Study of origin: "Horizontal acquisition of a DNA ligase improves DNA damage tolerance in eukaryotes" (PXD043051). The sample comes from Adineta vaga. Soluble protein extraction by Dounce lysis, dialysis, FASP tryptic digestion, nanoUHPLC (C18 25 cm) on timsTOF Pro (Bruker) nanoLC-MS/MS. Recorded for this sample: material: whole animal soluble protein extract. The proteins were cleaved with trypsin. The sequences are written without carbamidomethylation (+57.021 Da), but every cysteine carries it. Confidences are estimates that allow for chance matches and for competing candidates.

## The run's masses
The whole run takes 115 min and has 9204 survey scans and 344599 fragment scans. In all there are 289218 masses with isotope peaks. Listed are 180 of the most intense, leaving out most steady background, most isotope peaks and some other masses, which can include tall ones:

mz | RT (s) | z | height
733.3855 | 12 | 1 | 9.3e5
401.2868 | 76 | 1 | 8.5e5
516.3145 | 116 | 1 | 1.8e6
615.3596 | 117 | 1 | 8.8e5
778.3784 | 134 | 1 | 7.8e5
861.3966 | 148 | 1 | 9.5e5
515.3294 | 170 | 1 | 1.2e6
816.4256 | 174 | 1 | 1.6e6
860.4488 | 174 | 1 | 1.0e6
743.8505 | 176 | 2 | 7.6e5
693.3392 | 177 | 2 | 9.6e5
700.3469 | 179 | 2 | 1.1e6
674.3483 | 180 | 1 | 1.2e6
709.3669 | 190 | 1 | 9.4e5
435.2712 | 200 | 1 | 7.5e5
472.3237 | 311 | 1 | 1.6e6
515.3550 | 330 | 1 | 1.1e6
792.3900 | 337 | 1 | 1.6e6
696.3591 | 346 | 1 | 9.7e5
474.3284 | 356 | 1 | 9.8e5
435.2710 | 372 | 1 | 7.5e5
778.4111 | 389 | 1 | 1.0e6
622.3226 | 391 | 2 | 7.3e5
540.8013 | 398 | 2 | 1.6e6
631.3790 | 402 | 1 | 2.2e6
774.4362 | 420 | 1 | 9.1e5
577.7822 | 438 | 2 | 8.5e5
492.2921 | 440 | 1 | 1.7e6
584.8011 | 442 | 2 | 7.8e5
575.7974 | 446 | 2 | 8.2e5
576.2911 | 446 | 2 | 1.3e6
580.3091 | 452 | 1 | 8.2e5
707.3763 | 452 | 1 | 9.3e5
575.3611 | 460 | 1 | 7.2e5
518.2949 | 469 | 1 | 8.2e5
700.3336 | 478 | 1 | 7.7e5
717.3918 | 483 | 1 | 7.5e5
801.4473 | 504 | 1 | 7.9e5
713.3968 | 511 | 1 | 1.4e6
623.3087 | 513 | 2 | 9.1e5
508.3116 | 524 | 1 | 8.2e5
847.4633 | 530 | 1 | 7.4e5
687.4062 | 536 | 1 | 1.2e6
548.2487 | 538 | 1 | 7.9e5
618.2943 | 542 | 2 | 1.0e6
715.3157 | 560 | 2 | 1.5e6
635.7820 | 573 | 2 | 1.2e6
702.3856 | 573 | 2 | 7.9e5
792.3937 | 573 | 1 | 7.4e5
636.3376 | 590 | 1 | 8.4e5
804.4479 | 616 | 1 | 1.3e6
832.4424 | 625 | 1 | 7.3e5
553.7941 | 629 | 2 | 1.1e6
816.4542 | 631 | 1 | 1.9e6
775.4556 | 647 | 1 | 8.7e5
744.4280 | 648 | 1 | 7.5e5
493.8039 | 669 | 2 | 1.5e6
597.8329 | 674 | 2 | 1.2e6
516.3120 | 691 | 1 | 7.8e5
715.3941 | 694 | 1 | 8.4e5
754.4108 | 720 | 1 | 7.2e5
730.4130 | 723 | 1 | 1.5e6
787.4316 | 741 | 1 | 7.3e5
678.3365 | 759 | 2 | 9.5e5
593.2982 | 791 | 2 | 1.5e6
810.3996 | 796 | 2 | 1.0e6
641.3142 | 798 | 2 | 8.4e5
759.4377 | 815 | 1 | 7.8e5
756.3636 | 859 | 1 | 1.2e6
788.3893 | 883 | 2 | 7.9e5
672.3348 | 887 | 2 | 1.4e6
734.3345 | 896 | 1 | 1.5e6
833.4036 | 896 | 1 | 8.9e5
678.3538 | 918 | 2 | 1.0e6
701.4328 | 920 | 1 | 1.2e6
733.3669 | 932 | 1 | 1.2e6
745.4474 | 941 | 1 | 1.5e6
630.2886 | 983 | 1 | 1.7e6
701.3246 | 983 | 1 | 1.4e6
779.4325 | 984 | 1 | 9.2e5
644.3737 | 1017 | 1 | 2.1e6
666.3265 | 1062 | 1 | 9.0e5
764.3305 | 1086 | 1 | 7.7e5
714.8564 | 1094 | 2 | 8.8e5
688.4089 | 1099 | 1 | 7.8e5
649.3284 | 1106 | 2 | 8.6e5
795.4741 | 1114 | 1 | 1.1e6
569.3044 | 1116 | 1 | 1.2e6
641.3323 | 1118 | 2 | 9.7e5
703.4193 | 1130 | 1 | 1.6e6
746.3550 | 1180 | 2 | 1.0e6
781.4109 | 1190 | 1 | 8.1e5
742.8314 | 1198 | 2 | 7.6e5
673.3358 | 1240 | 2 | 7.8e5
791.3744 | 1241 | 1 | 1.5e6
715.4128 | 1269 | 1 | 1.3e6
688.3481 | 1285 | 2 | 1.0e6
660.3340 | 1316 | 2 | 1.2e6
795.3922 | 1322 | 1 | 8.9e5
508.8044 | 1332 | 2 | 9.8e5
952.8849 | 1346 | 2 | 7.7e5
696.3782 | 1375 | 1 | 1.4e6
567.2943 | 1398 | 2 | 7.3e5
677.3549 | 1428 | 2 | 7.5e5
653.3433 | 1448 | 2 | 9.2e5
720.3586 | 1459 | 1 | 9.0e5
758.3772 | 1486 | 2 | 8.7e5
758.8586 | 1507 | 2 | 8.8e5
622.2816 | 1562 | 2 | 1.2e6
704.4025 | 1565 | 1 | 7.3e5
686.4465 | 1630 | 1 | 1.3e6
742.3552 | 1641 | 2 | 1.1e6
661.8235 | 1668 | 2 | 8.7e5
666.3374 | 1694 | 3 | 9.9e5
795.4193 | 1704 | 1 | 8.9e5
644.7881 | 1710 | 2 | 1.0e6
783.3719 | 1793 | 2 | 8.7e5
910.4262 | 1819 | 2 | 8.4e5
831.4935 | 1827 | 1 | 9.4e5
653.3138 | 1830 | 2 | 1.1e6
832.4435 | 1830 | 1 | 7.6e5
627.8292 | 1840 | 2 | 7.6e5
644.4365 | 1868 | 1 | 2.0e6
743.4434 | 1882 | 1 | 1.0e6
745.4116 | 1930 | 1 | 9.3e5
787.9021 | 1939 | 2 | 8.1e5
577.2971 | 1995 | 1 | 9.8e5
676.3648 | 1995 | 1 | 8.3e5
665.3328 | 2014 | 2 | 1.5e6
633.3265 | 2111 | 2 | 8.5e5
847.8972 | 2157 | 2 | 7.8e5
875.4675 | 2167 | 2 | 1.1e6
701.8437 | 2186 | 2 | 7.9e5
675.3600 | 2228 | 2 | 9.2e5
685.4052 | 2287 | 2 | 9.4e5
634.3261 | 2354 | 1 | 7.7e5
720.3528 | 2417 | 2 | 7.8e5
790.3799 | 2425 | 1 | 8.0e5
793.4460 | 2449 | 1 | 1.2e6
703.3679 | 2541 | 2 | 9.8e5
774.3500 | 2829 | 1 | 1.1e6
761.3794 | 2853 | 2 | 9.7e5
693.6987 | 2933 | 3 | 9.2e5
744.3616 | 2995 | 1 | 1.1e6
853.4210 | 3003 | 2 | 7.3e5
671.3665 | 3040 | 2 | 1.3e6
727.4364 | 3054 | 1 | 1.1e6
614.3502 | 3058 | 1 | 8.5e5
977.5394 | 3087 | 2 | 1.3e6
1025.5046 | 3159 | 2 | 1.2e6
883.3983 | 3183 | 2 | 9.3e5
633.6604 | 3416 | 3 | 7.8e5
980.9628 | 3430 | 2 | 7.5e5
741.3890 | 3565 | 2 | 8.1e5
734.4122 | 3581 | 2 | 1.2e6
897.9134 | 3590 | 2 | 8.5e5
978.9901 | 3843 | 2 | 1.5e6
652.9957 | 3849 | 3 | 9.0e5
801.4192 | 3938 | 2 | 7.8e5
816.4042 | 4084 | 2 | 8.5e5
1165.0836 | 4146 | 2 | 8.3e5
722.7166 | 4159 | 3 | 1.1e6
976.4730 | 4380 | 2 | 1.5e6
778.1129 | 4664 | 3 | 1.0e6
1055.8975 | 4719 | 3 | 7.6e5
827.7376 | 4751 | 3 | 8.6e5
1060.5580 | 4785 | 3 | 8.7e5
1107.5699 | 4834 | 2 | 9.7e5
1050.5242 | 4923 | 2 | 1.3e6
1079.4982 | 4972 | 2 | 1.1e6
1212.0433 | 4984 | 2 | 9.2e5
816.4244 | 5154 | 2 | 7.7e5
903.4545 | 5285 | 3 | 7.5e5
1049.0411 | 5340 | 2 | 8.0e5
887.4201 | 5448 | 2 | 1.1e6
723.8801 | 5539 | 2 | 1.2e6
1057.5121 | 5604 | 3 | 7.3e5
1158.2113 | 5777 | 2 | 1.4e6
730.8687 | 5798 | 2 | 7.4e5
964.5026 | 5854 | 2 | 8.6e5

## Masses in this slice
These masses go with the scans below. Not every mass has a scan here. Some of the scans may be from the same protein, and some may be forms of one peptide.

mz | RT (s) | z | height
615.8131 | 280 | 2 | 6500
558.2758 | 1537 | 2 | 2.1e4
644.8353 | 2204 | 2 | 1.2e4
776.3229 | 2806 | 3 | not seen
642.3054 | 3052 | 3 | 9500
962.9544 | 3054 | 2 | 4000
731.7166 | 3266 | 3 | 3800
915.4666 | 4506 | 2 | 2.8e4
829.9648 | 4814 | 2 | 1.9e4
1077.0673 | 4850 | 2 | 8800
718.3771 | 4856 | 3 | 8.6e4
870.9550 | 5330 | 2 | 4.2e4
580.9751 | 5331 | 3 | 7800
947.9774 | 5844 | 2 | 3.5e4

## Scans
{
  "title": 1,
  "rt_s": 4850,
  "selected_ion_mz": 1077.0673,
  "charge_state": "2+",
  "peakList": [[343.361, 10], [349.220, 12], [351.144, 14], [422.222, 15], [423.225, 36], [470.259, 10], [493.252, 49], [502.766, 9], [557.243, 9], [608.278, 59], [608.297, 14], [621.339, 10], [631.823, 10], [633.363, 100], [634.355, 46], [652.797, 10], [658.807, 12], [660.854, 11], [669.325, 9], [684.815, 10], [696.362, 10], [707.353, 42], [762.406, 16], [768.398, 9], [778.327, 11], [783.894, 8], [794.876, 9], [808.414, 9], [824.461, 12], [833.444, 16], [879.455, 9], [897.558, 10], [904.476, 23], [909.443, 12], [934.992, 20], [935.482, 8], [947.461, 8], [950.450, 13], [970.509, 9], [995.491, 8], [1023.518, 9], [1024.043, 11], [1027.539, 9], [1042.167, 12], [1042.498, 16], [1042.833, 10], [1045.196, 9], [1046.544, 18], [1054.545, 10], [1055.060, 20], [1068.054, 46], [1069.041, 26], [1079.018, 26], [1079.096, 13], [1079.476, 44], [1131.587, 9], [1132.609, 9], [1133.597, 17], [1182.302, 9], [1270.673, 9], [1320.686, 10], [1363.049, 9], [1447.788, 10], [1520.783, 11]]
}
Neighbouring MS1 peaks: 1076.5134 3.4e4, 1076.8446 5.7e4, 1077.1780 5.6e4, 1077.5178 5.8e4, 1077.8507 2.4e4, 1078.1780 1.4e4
ID: IGGAH(ox)ADVATLLNAAEPLFEK
Confidence in the match: long shot
Runners-up: -
Annotation: 423.225 y3 +FEK, 633.363 y5 +PL, 762.406 y6 +E, 833.444 y7 +A, 904.476 y8 +A, 1131.587 y10 +LN, 909.443 b10, 1320.686 b14, 660.854 b14^2, 696.362 b15^2 +A, 1520.783 b16 +E, 502.766 b11-18^2, 995.491 b20-17^2, 1068.054 precursor-18^2

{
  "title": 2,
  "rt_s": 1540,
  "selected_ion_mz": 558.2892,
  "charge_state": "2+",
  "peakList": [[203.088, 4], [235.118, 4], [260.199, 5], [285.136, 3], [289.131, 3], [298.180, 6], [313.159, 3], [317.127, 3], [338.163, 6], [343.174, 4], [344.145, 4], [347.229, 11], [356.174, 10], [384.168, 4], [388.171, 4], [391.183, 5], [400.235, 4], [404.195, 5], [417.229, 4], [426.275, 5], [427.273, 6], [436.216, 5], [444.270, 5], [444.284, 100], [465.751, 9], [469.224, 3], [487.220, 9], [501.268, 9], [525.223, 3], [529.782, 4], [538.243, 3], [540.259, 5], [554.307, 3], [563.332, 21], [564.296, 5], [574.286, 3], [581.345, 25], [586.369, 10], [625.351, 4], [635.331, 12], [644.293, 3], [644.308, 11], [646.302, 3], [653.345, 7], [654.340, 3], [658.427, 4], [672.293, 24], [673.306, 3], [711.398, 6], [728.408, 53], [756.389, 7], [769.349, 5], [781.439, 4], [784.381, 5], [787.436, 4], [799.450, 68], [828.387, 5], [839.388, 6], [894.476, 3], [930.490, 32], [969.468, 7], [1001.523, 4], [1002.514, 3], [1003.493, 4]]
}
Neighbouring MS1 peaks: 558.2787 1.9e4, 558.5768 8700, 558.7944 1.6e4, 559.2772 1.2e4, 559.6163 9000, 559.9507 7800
ID: GGAMAFHPSIK
Confidence in the match: near certain
Runners-up: -
Annotation: 260.199 y2 +IK, 347.229 y3 +S, 444.284 y4 +P, 581.345 y5 +H, 728.408 y6 +F, 799.450 y7 +A, 400.235 y7^2, 930.490 y8 +M, 465.751 y8^2, 1001.523 y9 +A, 501.268 y9^2, 529.782 y10^2 +G, 317.127 b4, 388.171 b5 +A, 672.293 b7 +FH, 769.349 b8 +P, 969.468 b10 +SI, 426.275 y4-18, 563.332 y5-18, 711.398 y6-17, 781.439 y7-18, 203.088 int AM, 235.118 int HP, 285.136 int FH, 298.180 int PSI, 356.174 int AFH, 469.224 int FHPS

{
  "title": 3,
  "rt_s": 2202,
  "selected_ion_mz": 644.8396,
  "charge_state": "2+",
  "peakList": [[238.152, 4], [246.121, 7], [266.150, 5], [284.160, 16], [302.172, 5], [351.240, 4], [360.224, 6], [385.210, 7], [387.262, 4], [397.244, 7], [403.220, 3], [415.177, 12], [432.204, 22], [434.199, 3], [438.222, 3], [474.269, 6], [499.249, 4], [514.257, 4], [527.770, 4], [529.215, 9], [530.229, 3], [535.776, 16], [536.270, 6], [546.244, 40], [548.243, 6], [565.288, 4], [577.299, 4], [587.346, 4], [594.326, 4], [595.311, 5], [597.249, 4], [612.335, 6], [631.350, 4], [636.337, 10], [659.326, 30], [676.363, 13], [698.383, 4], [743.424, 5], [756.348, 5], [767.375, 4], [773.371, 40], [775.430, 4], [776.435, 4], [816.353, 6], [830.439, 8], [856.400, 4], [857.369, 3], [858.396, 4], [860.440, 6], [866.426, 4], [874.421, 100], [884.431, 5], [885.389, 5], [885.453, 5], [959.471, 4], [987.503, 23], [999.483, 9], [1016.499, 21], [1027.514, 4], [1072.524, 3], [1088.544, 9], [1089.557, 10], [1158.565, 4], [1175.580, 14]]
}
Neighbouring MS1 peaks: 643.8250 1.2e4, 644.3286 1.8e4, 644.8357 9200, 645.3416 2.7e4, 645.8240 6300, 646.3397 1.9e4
ID: ISTITNINPCR
Confidence in the match: near certain
Runners-up: -
Annotation: 432.204 y3 +PCR, 546.244 y4 +N, 659.326 y5 +I, 773.371 y6 +N, 874.421 y7 +T, 987.503 y8 +I, 1088.544 y9 +T, 1175.580 y10 +S, 302.172 b3 +IST, 743.424 b7, 415.177 y3-17, 529.215 y4-17, 756.348 y6-17, 856.400 y7-18, 535.776 y9-18^2, 536.270 y9-17^2, 1158.565 y10-17, 284.160 b3-18, 397.244 b4-18, 612.335 b6-18, 403.220 int STIT, 1089.557 y9+i

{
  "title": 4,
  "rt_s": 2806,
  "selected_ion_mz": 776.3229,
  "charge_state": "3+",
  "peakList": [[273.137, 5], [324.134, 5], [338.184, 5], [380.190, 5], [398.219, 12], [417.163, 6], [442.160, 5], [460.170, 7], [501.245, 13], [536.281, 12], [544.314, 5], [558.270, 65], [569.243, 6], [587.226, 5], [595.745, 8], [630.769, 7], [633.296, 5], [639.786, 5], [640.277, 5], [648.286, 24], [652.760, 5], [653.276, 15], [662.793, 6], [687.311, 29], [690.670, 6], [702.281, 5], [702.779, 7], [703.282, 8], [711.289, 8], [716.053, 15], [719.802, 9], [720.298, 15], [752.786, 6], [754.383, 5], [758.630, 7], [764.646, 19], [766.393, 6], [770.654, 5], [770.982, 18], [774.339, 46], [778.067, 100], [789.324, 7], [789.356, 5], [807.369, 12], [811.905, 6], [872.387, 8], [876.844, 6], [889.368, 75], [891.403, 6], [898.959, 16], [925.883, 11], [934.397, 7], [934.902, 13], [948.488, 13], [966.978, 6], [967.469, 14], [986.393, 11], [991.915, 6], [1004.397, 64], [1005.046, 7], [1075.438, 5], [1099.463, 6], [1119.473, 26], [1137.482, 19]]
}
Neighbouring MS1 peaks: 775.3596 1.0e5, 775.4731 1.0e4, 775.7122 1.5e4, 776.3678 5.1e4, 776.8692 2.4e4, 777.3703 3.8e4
ID: ESENPHLTDNWDDSEGYYR
Confidence in the match: near certain
Runners-up: -
Annotation: 338.184 y2 +YR, 501.245 y3 +Y, 558.270 y4 +G, 687.311 y5 +E, 774.339 y6 +S, 889.368 y7 +D, 1004.397 y8 +D, 595.745 y9^2 +W, 652.760 y10^2 +N, 934.397 y15^2, 1099.463 y18^2 +SEN, 460.170 b4, 807.369 b7 +PHL, 1137.482 b10 +TDN, 569.243 b10^2, 719.802 b12^2 +WD, 986.393 y8-18, 587.226 y9-17^2, 925.883 y15-17^2, 442.160 b4-18, 789.356 b7-18, 1119.473 b10-18, 653.276 b11-18^2, 711.289 b12-17^2, 876.844 b15-17^2, 770.654 precursor-17^3, 720.298 b12^2+i, 934.902 y15^2+i

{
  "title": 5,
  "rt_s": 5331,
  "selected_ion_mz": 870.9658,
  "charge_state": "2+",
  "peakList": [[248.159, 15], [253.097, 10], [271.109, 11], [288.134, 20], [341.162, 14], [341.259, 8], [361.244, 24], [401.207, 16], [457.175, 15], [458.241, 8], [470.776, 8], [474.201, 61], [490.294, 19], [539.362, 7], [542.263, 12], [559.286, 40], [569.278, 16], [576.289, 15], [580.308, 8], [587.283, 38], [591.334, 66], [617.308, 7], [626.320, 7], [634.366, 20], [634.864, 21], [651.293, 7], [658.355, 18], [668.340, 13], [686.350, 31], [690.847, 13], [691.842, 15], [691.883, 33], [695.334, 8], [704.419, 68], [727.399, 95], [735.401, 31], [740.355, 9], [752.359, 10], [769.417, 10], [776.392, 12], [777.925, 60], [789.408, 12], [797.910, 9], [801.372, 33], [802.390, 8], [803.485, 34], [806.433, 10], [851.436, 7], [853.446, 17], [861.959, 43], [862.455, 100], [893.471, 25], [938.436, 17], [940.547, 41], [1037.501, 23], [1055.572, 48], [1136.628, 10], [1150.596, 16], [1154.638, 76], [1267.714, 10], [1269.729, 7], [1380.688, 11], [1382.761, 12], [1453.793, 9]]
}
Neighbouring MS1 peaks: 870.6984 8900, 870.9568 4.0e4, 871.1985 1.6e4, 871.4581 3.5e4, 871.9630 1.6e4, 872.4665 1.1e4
ID: WTADIVDHVLTELTK
Confidence in the match: near certain
Runners-up: -
Annotation: 248.159 y2 +TK, 361.244 y3 +L, 490.294 y4 +E, 591.334 y5 +T, 704.419 y6 +L, 803.485 y7 +V, 940.547 y8 +H, 470.776 y8^2, 1055.572 y9 +D, 1154.638 y10 +V, 1267.714 y11 +I, 634.366 y11^2, 1382.761 y12 +D, 691.883 y12^2, 1453.793 y13 +A, 727.399 y13^2, 777.925 y14^2 +T, 288.134 b2 +WT, 474.201 b4 +AD, 587.283 b5 +I, 686.350 b6 +V, 801.372 b7 +D, 938.436 b8 +H, 1037.501 b9 +V, 1150.596 b10 +L, 626.320 b11^2 +T, 1380.688 b12 +E, 690.847 b12^2, 797.910 b14^2 +LT, 1136.628 y10-18, 769.417 y14-17^2, 341.162 b3-18, 569.278 b5-18, 668.340 b6-18, 617.308 b11-18^2, 559.286 a5, 658.355 a6, 861.959 precursor-18^2, 862.455 precursor-17^2, 634.864 y11^2+i

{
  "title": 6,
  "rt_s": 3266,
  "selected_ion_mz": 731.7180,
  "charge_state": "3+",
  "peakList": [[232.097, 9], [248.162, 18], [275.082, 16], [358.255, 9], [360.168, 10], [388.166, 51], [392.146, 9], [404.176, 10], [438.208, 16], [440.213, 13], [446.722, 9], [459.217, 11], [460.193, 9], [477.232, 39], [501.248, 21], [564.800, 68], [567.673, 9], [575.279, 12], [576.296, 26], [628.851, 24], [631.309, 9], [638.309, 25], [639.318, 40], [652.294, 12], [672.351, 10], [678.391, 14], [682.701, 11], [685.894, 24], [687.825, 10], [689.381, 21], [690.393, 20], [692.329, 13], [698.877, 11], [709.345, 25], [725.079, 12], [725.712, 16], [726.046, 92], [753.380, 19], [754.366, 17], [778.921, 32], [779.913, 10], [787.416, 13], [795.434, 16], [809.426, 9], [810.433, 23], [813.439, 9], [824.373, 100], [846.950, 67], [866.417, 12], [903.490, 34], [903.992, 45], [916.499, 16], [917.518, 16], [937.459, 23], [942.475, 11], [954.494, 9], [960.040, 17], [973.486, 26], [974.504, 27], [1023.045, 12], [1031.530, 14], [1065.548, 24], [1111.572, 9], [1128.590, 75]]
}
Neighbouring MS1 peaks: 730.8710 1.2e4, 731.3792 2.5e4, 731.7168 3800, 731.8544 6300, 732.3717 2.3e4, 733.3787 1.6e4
ID: CNILHADIKPDNILVNDTK
Confidence in the match: near certain
Runners-up: -
Annotation: 248.162 y2 +TK, 477.232 y4 +ND, 576.296 y5 +V, 689.381 y6 +L, 916.499 y8 +NI, 1031.530 y9 +D, 1128.590 y10 +P, 564.800 y10^2, 628.851 y11^2 +K, 846.950 y15^2, 903.490 y16^2 +L, 960.040 y17^2 +I, 275.082 b2 +CN, 388.166 b3 +I, 501.248 b4 +L, 638.309 b5 +H, 709.345 b6 +A, 824.373 b7 +D, 937.459 b8 +I, 1065.548 b9 +K, 639.318 b11^2 +PD, 809.426 b14^2 +NIL, 973.486 b17^2 +VND, 459.217 y4-18, 672.351 y6-17, 1111.572 y10-17, 692.329 b6-17, 404.176 b7-17^2, 687.825 b12-17^2, 360.168 a3, 725.712 precursor-18^3, 726.046 precursor-17^3, 440.213 int PDNI, 903.992 y16^2+i

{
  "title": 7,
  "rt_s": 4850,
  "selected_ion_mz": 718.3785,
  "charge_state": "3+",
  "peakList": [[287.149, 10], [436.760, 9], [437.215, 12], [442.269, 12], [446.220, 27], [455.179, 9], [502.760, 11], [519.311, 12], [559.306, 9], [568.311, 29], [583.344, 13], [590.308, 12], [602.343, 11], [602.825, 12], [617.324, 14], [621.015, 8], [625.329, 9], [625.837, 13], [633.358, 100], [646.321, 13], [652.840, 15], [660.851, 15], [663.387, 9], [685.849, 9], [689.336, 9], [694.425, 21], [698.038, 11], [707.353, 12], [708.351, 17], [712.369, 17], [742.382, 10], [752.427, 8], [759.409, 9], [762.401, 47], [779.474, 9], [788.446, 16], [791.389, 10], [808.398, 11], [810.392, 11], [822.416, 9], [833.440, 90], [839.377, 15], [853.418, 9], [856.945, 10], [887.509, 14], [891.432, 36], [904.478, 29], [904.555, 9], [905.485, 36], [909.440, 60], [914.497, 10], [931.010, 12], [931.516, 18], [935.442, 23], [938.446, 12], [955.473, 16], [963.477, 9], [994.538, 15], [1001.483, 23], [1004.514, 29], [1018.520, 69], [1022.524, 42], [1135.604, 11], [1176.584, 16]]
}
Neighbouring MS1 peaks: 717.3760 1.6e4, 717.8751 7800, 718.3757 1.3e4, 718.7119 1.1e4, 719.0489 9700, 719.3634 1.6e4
ID: IGGAH(ox)ADVATLLNAAEPLFEK
Confidence in the match: long shot
Runners-up: -
Annotation: 633.358 y5, 762.401 y6 +E, 833.440 y7 +A, 904.478 y8 +A, 1018.520 y9 +N, 808.398 b9, 909.440 b10 +T, 1022.524 b11 +L, 1135.604 b12 +L, 568.311 b12^2, 625.329 b13^2 +N, 660.851 b14^2 +A, 1001.483 y9-17, 891.432 b10-18, 446.220 b10-18^2, 1004.514 b11-18, 502.760 b11-18^2, 559.306 b12-18^2, 856.945 b18-18^2, 712.369 precursor-18^3

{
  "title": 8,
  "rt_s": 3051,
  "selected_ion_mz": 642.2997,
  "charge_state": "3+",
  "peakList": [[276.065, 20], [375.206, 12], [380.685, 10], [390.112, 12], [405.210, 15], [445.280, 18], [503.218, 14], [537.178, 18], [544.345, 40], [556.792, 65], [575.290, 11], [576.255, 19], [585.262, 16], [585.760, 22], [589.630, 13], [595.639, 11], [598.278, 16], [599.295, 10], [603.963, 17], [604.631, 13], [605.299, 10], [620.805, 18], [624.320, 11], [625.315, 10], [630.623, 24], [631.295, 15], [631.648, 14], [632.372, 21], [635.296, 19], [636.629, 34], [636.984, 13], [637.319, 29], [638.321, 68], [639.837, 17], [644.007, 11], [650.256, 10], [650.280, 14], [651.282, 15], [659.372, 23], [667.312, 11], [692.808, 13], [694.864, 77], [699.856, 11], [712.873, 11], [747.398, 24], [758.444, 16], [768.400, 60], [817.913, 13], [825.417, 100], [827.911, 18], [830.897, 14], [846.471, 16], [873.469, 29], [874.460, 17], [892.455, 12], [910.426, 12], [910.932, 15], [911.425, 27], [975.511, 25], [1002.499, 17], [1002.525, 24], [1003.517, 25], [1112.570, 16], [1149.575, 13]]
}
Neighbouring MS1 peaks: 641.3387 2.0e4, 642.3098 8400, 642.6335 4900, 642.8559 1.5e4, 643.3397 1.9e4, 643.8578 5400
ID: DCNFLYHEVDKVTER
Confidence in the match: near certain
Runners-up: -
Annotation: 405.210 y3 +TER, 632.372 y5 +KV, 747.398 y6 +D, 846.471 y7 +V, 975.511 y8 +E, 1112.570 y9 +H, 556.792 y9^2, 638.321 y10^2 +Y, 694.864 y11^2 +L, 768.400 y12^2 +F, 825.417 y13^2 +N, 603.963 y14^3 +C, 276.065 b2 +DC, 390.112 b3 +N, 537.178 b4 +F, 650.256 b5 +L, 636.629 precursor-17^3, 375.206 int NFL

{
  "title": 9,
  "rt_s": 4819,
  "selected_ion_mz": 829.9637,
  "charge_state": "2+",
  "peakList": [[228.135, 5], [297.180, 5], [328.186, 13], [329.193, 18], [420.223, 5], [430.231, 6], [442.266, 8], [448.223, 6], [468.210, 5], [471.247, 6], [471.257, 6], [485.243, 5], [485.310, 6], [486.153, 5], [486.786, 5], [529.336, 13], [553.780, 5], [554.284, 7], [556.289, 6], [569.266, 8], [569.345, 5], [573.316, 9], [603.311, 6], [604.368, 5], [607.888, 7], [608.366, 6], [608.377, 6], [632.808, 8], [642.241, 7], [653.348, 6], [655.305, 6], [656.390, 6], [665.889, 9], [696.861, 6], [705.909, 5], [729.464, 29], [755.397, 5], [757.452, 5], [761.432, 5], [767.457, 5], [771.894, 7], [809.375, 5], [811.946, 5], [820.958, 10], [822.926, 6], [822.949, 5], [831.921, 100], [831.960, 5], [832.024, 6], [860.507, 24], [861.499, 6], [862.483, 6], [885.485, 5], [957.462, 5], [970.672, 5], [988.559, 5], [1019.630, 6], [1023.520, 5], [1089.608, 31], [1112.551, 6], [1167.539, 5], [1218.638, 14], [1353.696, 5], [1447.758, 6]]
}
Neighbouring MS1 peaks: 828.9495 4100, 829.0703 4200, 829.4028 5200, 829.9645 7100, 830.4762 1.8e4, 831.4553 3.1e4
ID: VLDIETQMSIIQLR
Confidence in the match: near certain
Runners-up: -
Annotation: 529.336 y4, 729.464 y6 +SI, 860.507 y7 +M, 988.559 y8 +Q, 1089.608 y9 +T, 1218.638 y10 +E, 328.186 b3 +VLD, 653.348 b6-18, 1112.551 b10-18, 1353.696 b12-18, 820.958 precursor-18^2, 442.266 int SIIQ, 471.247 int LDIE

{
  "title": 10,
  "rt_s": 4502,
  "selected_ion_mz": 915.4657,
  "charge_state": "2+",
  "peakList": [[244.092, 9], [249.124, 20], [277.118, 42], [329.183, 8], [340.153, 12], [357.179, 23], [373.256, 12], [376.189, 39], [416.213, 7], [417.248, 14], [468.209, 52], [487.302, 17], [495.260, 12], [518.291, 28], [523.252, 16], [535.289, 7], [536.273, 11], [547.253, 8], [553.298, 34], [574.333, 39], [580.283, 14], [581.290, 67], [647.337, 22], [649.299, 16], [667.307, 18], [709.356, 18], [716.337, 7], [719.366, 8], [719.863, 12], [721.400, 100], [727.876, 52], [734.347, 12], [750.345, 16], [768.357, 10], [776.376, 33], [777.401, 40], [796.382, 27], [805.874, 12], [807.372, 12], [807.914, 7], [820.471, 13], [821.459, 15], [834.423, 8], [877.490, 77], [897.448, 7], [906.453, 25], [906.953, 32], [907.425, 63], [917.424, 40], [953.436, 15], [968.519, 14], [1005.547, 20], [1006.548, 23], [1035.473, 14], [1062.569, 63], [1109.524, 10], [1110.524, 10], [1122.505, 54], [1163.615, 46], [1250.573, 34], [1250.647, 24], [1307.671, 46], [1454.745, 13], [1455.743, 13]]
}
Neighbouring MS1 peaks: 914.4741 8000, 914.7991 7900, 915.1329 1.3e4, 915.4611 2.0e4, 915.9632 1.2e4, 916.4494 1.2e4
ID: FEVFGSTGQGVFSNVVR
Confidence in the match: near certain
Runners-up: -
Annotation: 373.256 y3 +VVR, 487.302 y4 +N, 574.333 y5 +S, 721.400 y6 +F, 820.471 y7 +V, 877.490 y8 +G, 1005.547 y9 +Q, 1062.569 y10 +G, 1163.615 y11 +T, 1250.647 y12 +S, 1307.671 y13 +G, 1454.745 y14 +F, 727.876 y14^2, 777.401 y15^2 +V, 277.118 b2 +FE, 376.189 b3 +V, 523.252 b4 +F, 580.283 b5 +G, 667.307 b6 +S, 768.357 b7 +T, 953.436 b9 +GQ, 1109.524 b11 +GV, 719.366 y14-17^2, 649.299 b6-18, 750.345 b7-18, 807.372 b8-18, 249.124 a2, 495.260 a4, 906.453 precursor-18^2, 906.953 precursor-17^2, 719.863 y14-17^2+i, 1006.548 y9+i, 1110.524 b11+i, 1455.743 y14+i

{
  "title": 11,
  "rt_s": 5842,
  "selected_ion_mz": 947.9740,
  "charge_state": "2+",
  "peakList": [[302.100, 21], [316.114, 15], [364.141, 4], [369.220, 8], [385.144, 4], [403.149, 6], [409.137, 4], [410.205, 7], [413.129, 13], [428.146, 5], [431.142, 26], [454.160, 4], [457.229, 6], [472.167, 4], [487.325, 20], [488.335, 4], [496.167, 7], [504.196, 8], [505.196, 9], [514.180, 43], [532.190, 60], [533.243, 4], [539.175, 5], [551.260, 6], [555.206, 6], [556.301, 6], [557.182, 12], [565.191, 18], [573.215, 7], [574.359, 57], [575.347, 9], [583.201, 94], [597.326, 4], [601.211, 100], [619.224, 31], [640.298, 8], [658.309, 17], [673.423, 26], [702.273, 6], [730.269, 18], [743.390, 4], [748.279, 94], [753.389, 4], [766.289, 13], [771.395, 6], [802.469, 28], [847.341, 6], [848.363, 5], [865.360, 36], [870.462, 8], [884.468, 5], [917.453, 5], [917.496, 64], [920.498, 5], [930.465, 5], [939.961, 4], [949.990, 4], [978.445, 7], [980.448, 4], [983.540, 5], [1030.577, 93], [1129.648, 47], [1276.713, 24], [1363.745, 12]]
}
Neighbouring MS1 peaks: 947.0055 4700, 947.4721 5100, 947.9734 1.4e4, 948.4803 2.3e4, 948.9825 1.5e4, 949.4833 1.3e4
ID: (ac)-SGEDTSFVIDEVSNIIK
Confidence in the match: near certain
Runners-up: -
Annotation: 487.325 y4, 574.359 y5 +S, 673.423 y6 +V, 802.469 y7 +E, 917.496 y8 +D, 1030.577 y9 +I, 1129.648 y10 +V, 1276.713 y11 +F, 1363.745 y12 +S, 316.114 b3 +(ac)-SGE, 431.142 b4 +D, 532.190 b5 +T, 619.224 b6 +S, 766.289 b7 +F, 865.360 b8 +V, 978.445 b9 +I, 413.129 b4-18, 514.180 b5-18, 601.211 b6-18, 748.279 b7-18, 847.341 b8-18, 403.149 a4, 504.196 a5, 302.100 int GED, 457.229 int VIDE

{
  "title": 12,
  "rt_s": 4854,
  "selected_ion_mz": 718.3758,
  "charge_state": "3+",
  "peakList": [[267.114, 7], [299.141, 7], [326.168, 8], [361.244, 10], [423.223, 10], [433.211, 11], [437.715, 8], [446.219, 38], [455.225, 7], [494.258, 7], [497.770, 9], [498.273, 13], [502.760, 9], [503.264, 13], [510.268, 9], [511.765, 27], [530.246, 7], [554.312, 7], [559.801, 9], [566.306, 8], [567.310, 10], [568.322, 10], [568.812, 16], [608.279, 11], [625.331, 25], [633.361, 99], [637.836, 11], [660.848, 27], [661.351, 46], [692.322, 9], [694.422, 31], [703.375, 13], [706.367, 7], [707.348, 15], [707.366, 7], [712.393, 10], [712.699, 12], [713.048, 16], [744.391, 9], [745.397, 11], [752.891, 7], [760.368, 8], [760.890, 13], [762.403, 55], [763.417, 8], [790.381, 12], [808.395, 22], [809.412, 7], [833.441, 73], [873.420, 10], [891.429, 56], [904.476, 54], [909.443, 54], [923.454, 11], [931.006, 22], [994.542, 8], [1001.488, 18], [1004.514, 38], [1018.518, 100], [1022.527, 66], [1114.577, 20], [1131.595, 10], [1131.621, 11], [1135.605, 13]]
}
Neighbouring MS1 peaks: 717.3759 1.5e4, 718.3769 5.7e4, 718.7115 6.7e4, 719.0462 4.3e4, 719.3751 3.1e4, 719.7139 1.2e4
ID: IGGAH(ox)ADVATLLNAAEPLFEK
Confidence in the match: likely
Runners-up: -
Annotation: 423.223 y3 +FEK, 633.361 y5 +PL, 762.403 y6 +E, 833.441 y7 +A, 904.476 y8 +A, 1018.518 y9 +N, 1131.595 y10 +L, 566.306 y10^2, 808.395 b9, 909.443 b10 +T, 455.225 b10^2, 1022.527 b11 +L, 511.765 b11^2, 1135.605 b12 +L, 625.331 b13^2 +N, 660.848 b14^2 +A, 760.890 b16^2 +AE, 809.412 b17^2 +P, 744.391 y6-18, 1001.488 y9-17, 1114.577 y10-17, 790.381 b9-18, 891.429 b10-18, 446.219 b10-18^2, 1004.514 b11-18, 502.760 b11-18^2, 712.699 precursor-17^3

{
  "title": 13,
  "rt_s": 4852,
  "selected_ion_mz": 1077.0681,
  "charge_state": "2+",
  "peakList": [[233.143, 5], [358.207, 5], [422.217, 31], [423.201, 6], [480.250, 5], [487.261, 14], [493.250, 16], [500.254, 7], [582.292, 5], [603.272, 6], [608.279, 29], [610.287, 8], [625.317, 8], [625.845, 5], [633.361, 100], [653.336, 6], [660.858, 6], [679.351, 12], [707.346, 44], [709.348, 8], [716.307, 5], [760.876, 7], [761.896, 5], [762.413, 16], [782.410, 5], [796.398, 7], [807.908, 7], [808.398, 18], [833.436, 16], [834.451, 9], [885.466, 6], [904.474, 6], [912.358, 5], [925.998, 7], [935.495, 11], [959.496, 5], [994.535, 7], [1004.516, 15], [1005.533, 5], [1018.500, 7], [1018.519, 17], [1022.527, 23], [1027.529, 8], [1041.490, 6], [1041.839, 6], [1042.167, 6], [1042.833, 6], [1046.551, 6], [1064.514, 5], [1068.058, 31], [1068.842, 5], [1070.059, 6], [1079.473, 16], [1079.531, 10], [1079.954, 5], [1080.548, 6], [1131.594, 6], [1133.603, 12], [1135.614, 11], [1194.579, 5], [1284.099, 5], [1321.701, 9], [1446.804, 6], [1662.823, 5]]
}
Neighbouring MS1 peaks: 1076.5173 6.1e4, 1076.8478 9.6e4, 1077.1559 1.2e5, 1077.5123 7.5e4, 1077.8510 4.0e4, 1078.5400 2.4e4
ID: IGGAH(ox)ADVATLLNAAEPLFEK
Confidence in the match: long shot
Runners-up: -
Annotation: 633.361 y5, 762.413 y6 +E, 833.436 y7 +A, 904.474 y8 +A, 1018.519 y9 +N, 1131.594 y10 +L, 808.398 b9, 1022.527 b11 +TL, 1135.614 b12 +L, 660.858 b14^2 +NA, 760.876 b16^2 +AE, 1004.516 b11-18, 994.535 a11, 1068.058 precursor-18^2

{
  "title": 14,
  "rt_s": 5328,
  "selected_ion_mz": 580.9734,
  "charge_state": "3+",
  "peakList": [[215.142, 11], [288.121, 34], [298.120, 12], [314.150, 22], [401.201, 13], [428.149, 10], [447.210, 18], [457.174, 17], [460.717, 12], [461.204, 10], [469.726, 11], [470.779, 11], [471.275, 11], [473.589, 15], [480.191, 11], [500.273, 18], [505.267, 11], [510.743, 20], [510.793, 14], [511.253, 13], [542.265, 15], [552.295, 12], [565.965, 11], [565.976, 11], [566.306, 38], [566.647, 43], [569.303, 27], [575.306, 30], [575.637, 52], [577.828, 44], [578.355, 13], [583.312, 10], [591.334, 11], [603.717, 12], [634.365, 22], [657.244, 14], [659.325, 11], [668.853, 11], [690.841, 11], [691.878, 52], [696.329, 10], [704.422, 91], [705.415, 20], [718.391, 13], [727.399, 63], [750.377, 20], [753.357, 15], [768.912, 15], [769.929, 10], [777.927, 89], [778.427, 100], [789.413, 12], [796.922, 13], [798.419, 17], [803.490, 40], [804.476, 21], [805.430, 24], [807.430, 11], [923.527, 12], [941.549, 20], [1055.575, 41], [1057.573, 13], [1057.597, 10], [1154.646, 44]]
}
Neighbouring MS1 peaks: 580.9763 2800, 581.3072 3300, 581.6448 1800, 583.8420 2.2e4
The same neutral mass as scan 5, at another charge and at about the same time. Recurring here: scan 5's y7, y8^2, y9, y10, y11^2, y12^2, y13^2 and y14^2.
ID: WTADIVDHVLTELTK
Confidence in the match: very likely
Runners-up: -
Annotation: 591.334 y5, 704.422 y6 +L, 803.490 y7 +V, 470.779 y8^2 +H, 1055.575 y9 +D, 1154.646 y10 +V, 577.828 y10^2, 634.365 y11^2 +I, 691.878 y12^2 +D, 727.399 y13^2 +A, 777.927 y14^2 +T, 469.726 b8^2, 690.841 b12^2, 923.527 y8-17, 569.303 y10-17^2, 718.391 y13-18^2, 768.912 y14-18^2, 460.717 b8-18^2, 575.306 precursor-17^3, 215.142 int LT, 288.121 int TAD, 401.201 int TADI, 575.637 precursor-17^3+i, 778.427 y14^2+i

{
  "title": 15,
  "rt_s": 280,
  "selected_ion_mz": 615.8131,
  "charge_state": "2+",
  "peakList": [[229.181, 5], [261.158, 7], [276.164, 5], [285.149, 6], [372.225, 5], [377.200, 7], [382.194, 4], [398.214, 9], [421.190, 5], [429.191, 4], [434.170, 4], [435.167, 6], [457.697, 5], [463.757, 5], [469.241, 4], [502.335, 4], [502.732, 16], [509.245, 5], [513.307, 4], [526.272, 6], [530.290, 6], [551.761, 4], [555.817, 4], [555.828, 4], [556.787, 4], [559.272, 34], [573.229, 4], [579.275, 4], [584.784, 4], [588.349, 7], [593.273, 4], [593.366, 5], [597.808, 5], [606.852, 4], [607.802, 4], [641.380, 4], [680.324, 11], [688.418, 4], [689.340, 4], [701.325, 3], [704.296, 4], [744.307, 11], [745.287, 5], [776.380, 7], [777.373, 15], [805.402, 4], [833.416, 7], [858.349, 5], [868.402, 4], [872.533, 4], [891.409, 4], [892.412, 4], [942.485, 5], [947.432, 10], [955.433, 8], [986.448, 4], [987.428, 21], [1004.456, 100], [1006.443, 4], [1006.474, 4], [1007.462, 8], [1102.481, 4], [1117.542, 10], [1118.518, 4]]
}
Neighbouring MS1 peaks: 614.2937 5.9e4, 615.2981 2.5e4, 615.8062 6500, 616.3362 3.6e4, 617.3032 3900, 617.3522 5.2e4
ID: IIGGNSYQHNK
Confidence in the match: near certain
Runners-up: -
Annotation: 261.158 y2 +NK, 398.214 y3 +H, 526.272 y4 +Q, 689.340 y5 +Y, 776.380 y6 +S, 947.432 y8 +GN, 1004.456 y9 +G, 502.732 y9^2, 1117.542 y10 +I, 559.272 y10^2, 833.416 b8, 509.245 y4-17, 986.448 y9-18, 987.428 y9-17, 429.191 int YQH

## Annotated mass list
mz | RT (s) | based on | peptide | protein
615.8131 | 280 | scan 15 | IIGGNSYQHNK | Dynein light chain Tctex-type 1 (A0A813PB68)
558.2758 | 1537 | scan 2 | GGAMAFHPSIK | Metallo-beta-lactamase domain-containing protein (A0A815LJ86)
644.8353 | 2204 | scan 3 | ISTITNINPCR | Serine/threonine-protein kinase PRP4 homolog (A0A813PE20)
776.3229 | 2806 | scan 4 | ESENPHLTDNWDDSEGYYR | Serine/threonine-protein kinase PRP4 homolog (A0A813PE20)
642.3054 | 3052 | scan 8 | DCNFLYHEVDKVTER | Serine/threonine-protein kinase PRP4 homolog (A0A813PE20)
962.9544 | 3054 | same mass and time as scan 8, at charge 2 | DCNFLYHEVDKVTER | Serine/threonine-protein kinase PRP4 homolog (A0A813PE20)
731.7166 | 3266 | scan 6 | CNILHADIKPDNILVNDTK | Serine/threonine-protein kinase PRP4 homolog (A0A813PE20)
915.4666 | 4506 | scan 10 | FEVFGSTGQGVFSNVVR | Serine/threonine-protein kinase PRP4 homolog (A0A813PE20)
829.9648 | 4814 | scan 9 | VLDIETQMSIIQLR | Metallo-beta-lactamase domain-containing protein (A0A815LJ86)
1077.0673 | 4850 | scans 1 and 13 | IGGAH(ox)ADVATLLNAAEPLFEK (only a guess) | Metallo-beta-lactamase domain-containing protein (A0A815LJ86), if the peptide is right
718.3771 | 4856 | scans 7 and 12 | IGGAH(ox)ADVATLLNAAEPLFEK (uncertain) | Metallo-beta-lactamase domain-containing protein (A0A815LJ86), if the peptide is right
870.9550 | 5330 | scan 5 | WTADIVDHVLTELTK | Dynein light chain Tctex-type 1 (A0A813PB68)
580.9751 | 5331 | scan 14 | WTADIVDHVLTELTK | Dynein light chain Tctex-type 1 (A0A813PB68)
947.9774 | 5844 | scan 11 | (ac)-SGEDTSFVIDEVSNIIK | Dynein light chain Tctex-type 1 (A0A813PB68)

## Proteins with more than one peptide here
- Scans 2 and 9: 2 peptides of Metallo-beta-lactamase domain-containing protein (EDS130_LOCUS36468, A0A815LJ86, Adineta ricciae). These scans cover residues 40-53 and 198-208 of its 297 residues. Scans 1, 7, 12 and 13 may belong here too.
- Scans 3, 4, 6, 8 and 10: 5 peptides of Serine/threonine-protein kinase PRP4 homolog (EDS130_LOCUS2419, A0A813PE20, Adineta ricciae). These scans cover residues 347-365, 376-392, 499-517, 616-630 and 633-643 of its 723 residues.
- Scans 5, 11, 14 and 15: 3 peptides of Dynein light chain Tctex-type 1 (EDS130_LOCUS2355, A0A813PB68, Adineta ricciae). These scans cover residues 2-18, 24-34 and 38-52 of its 135 residues.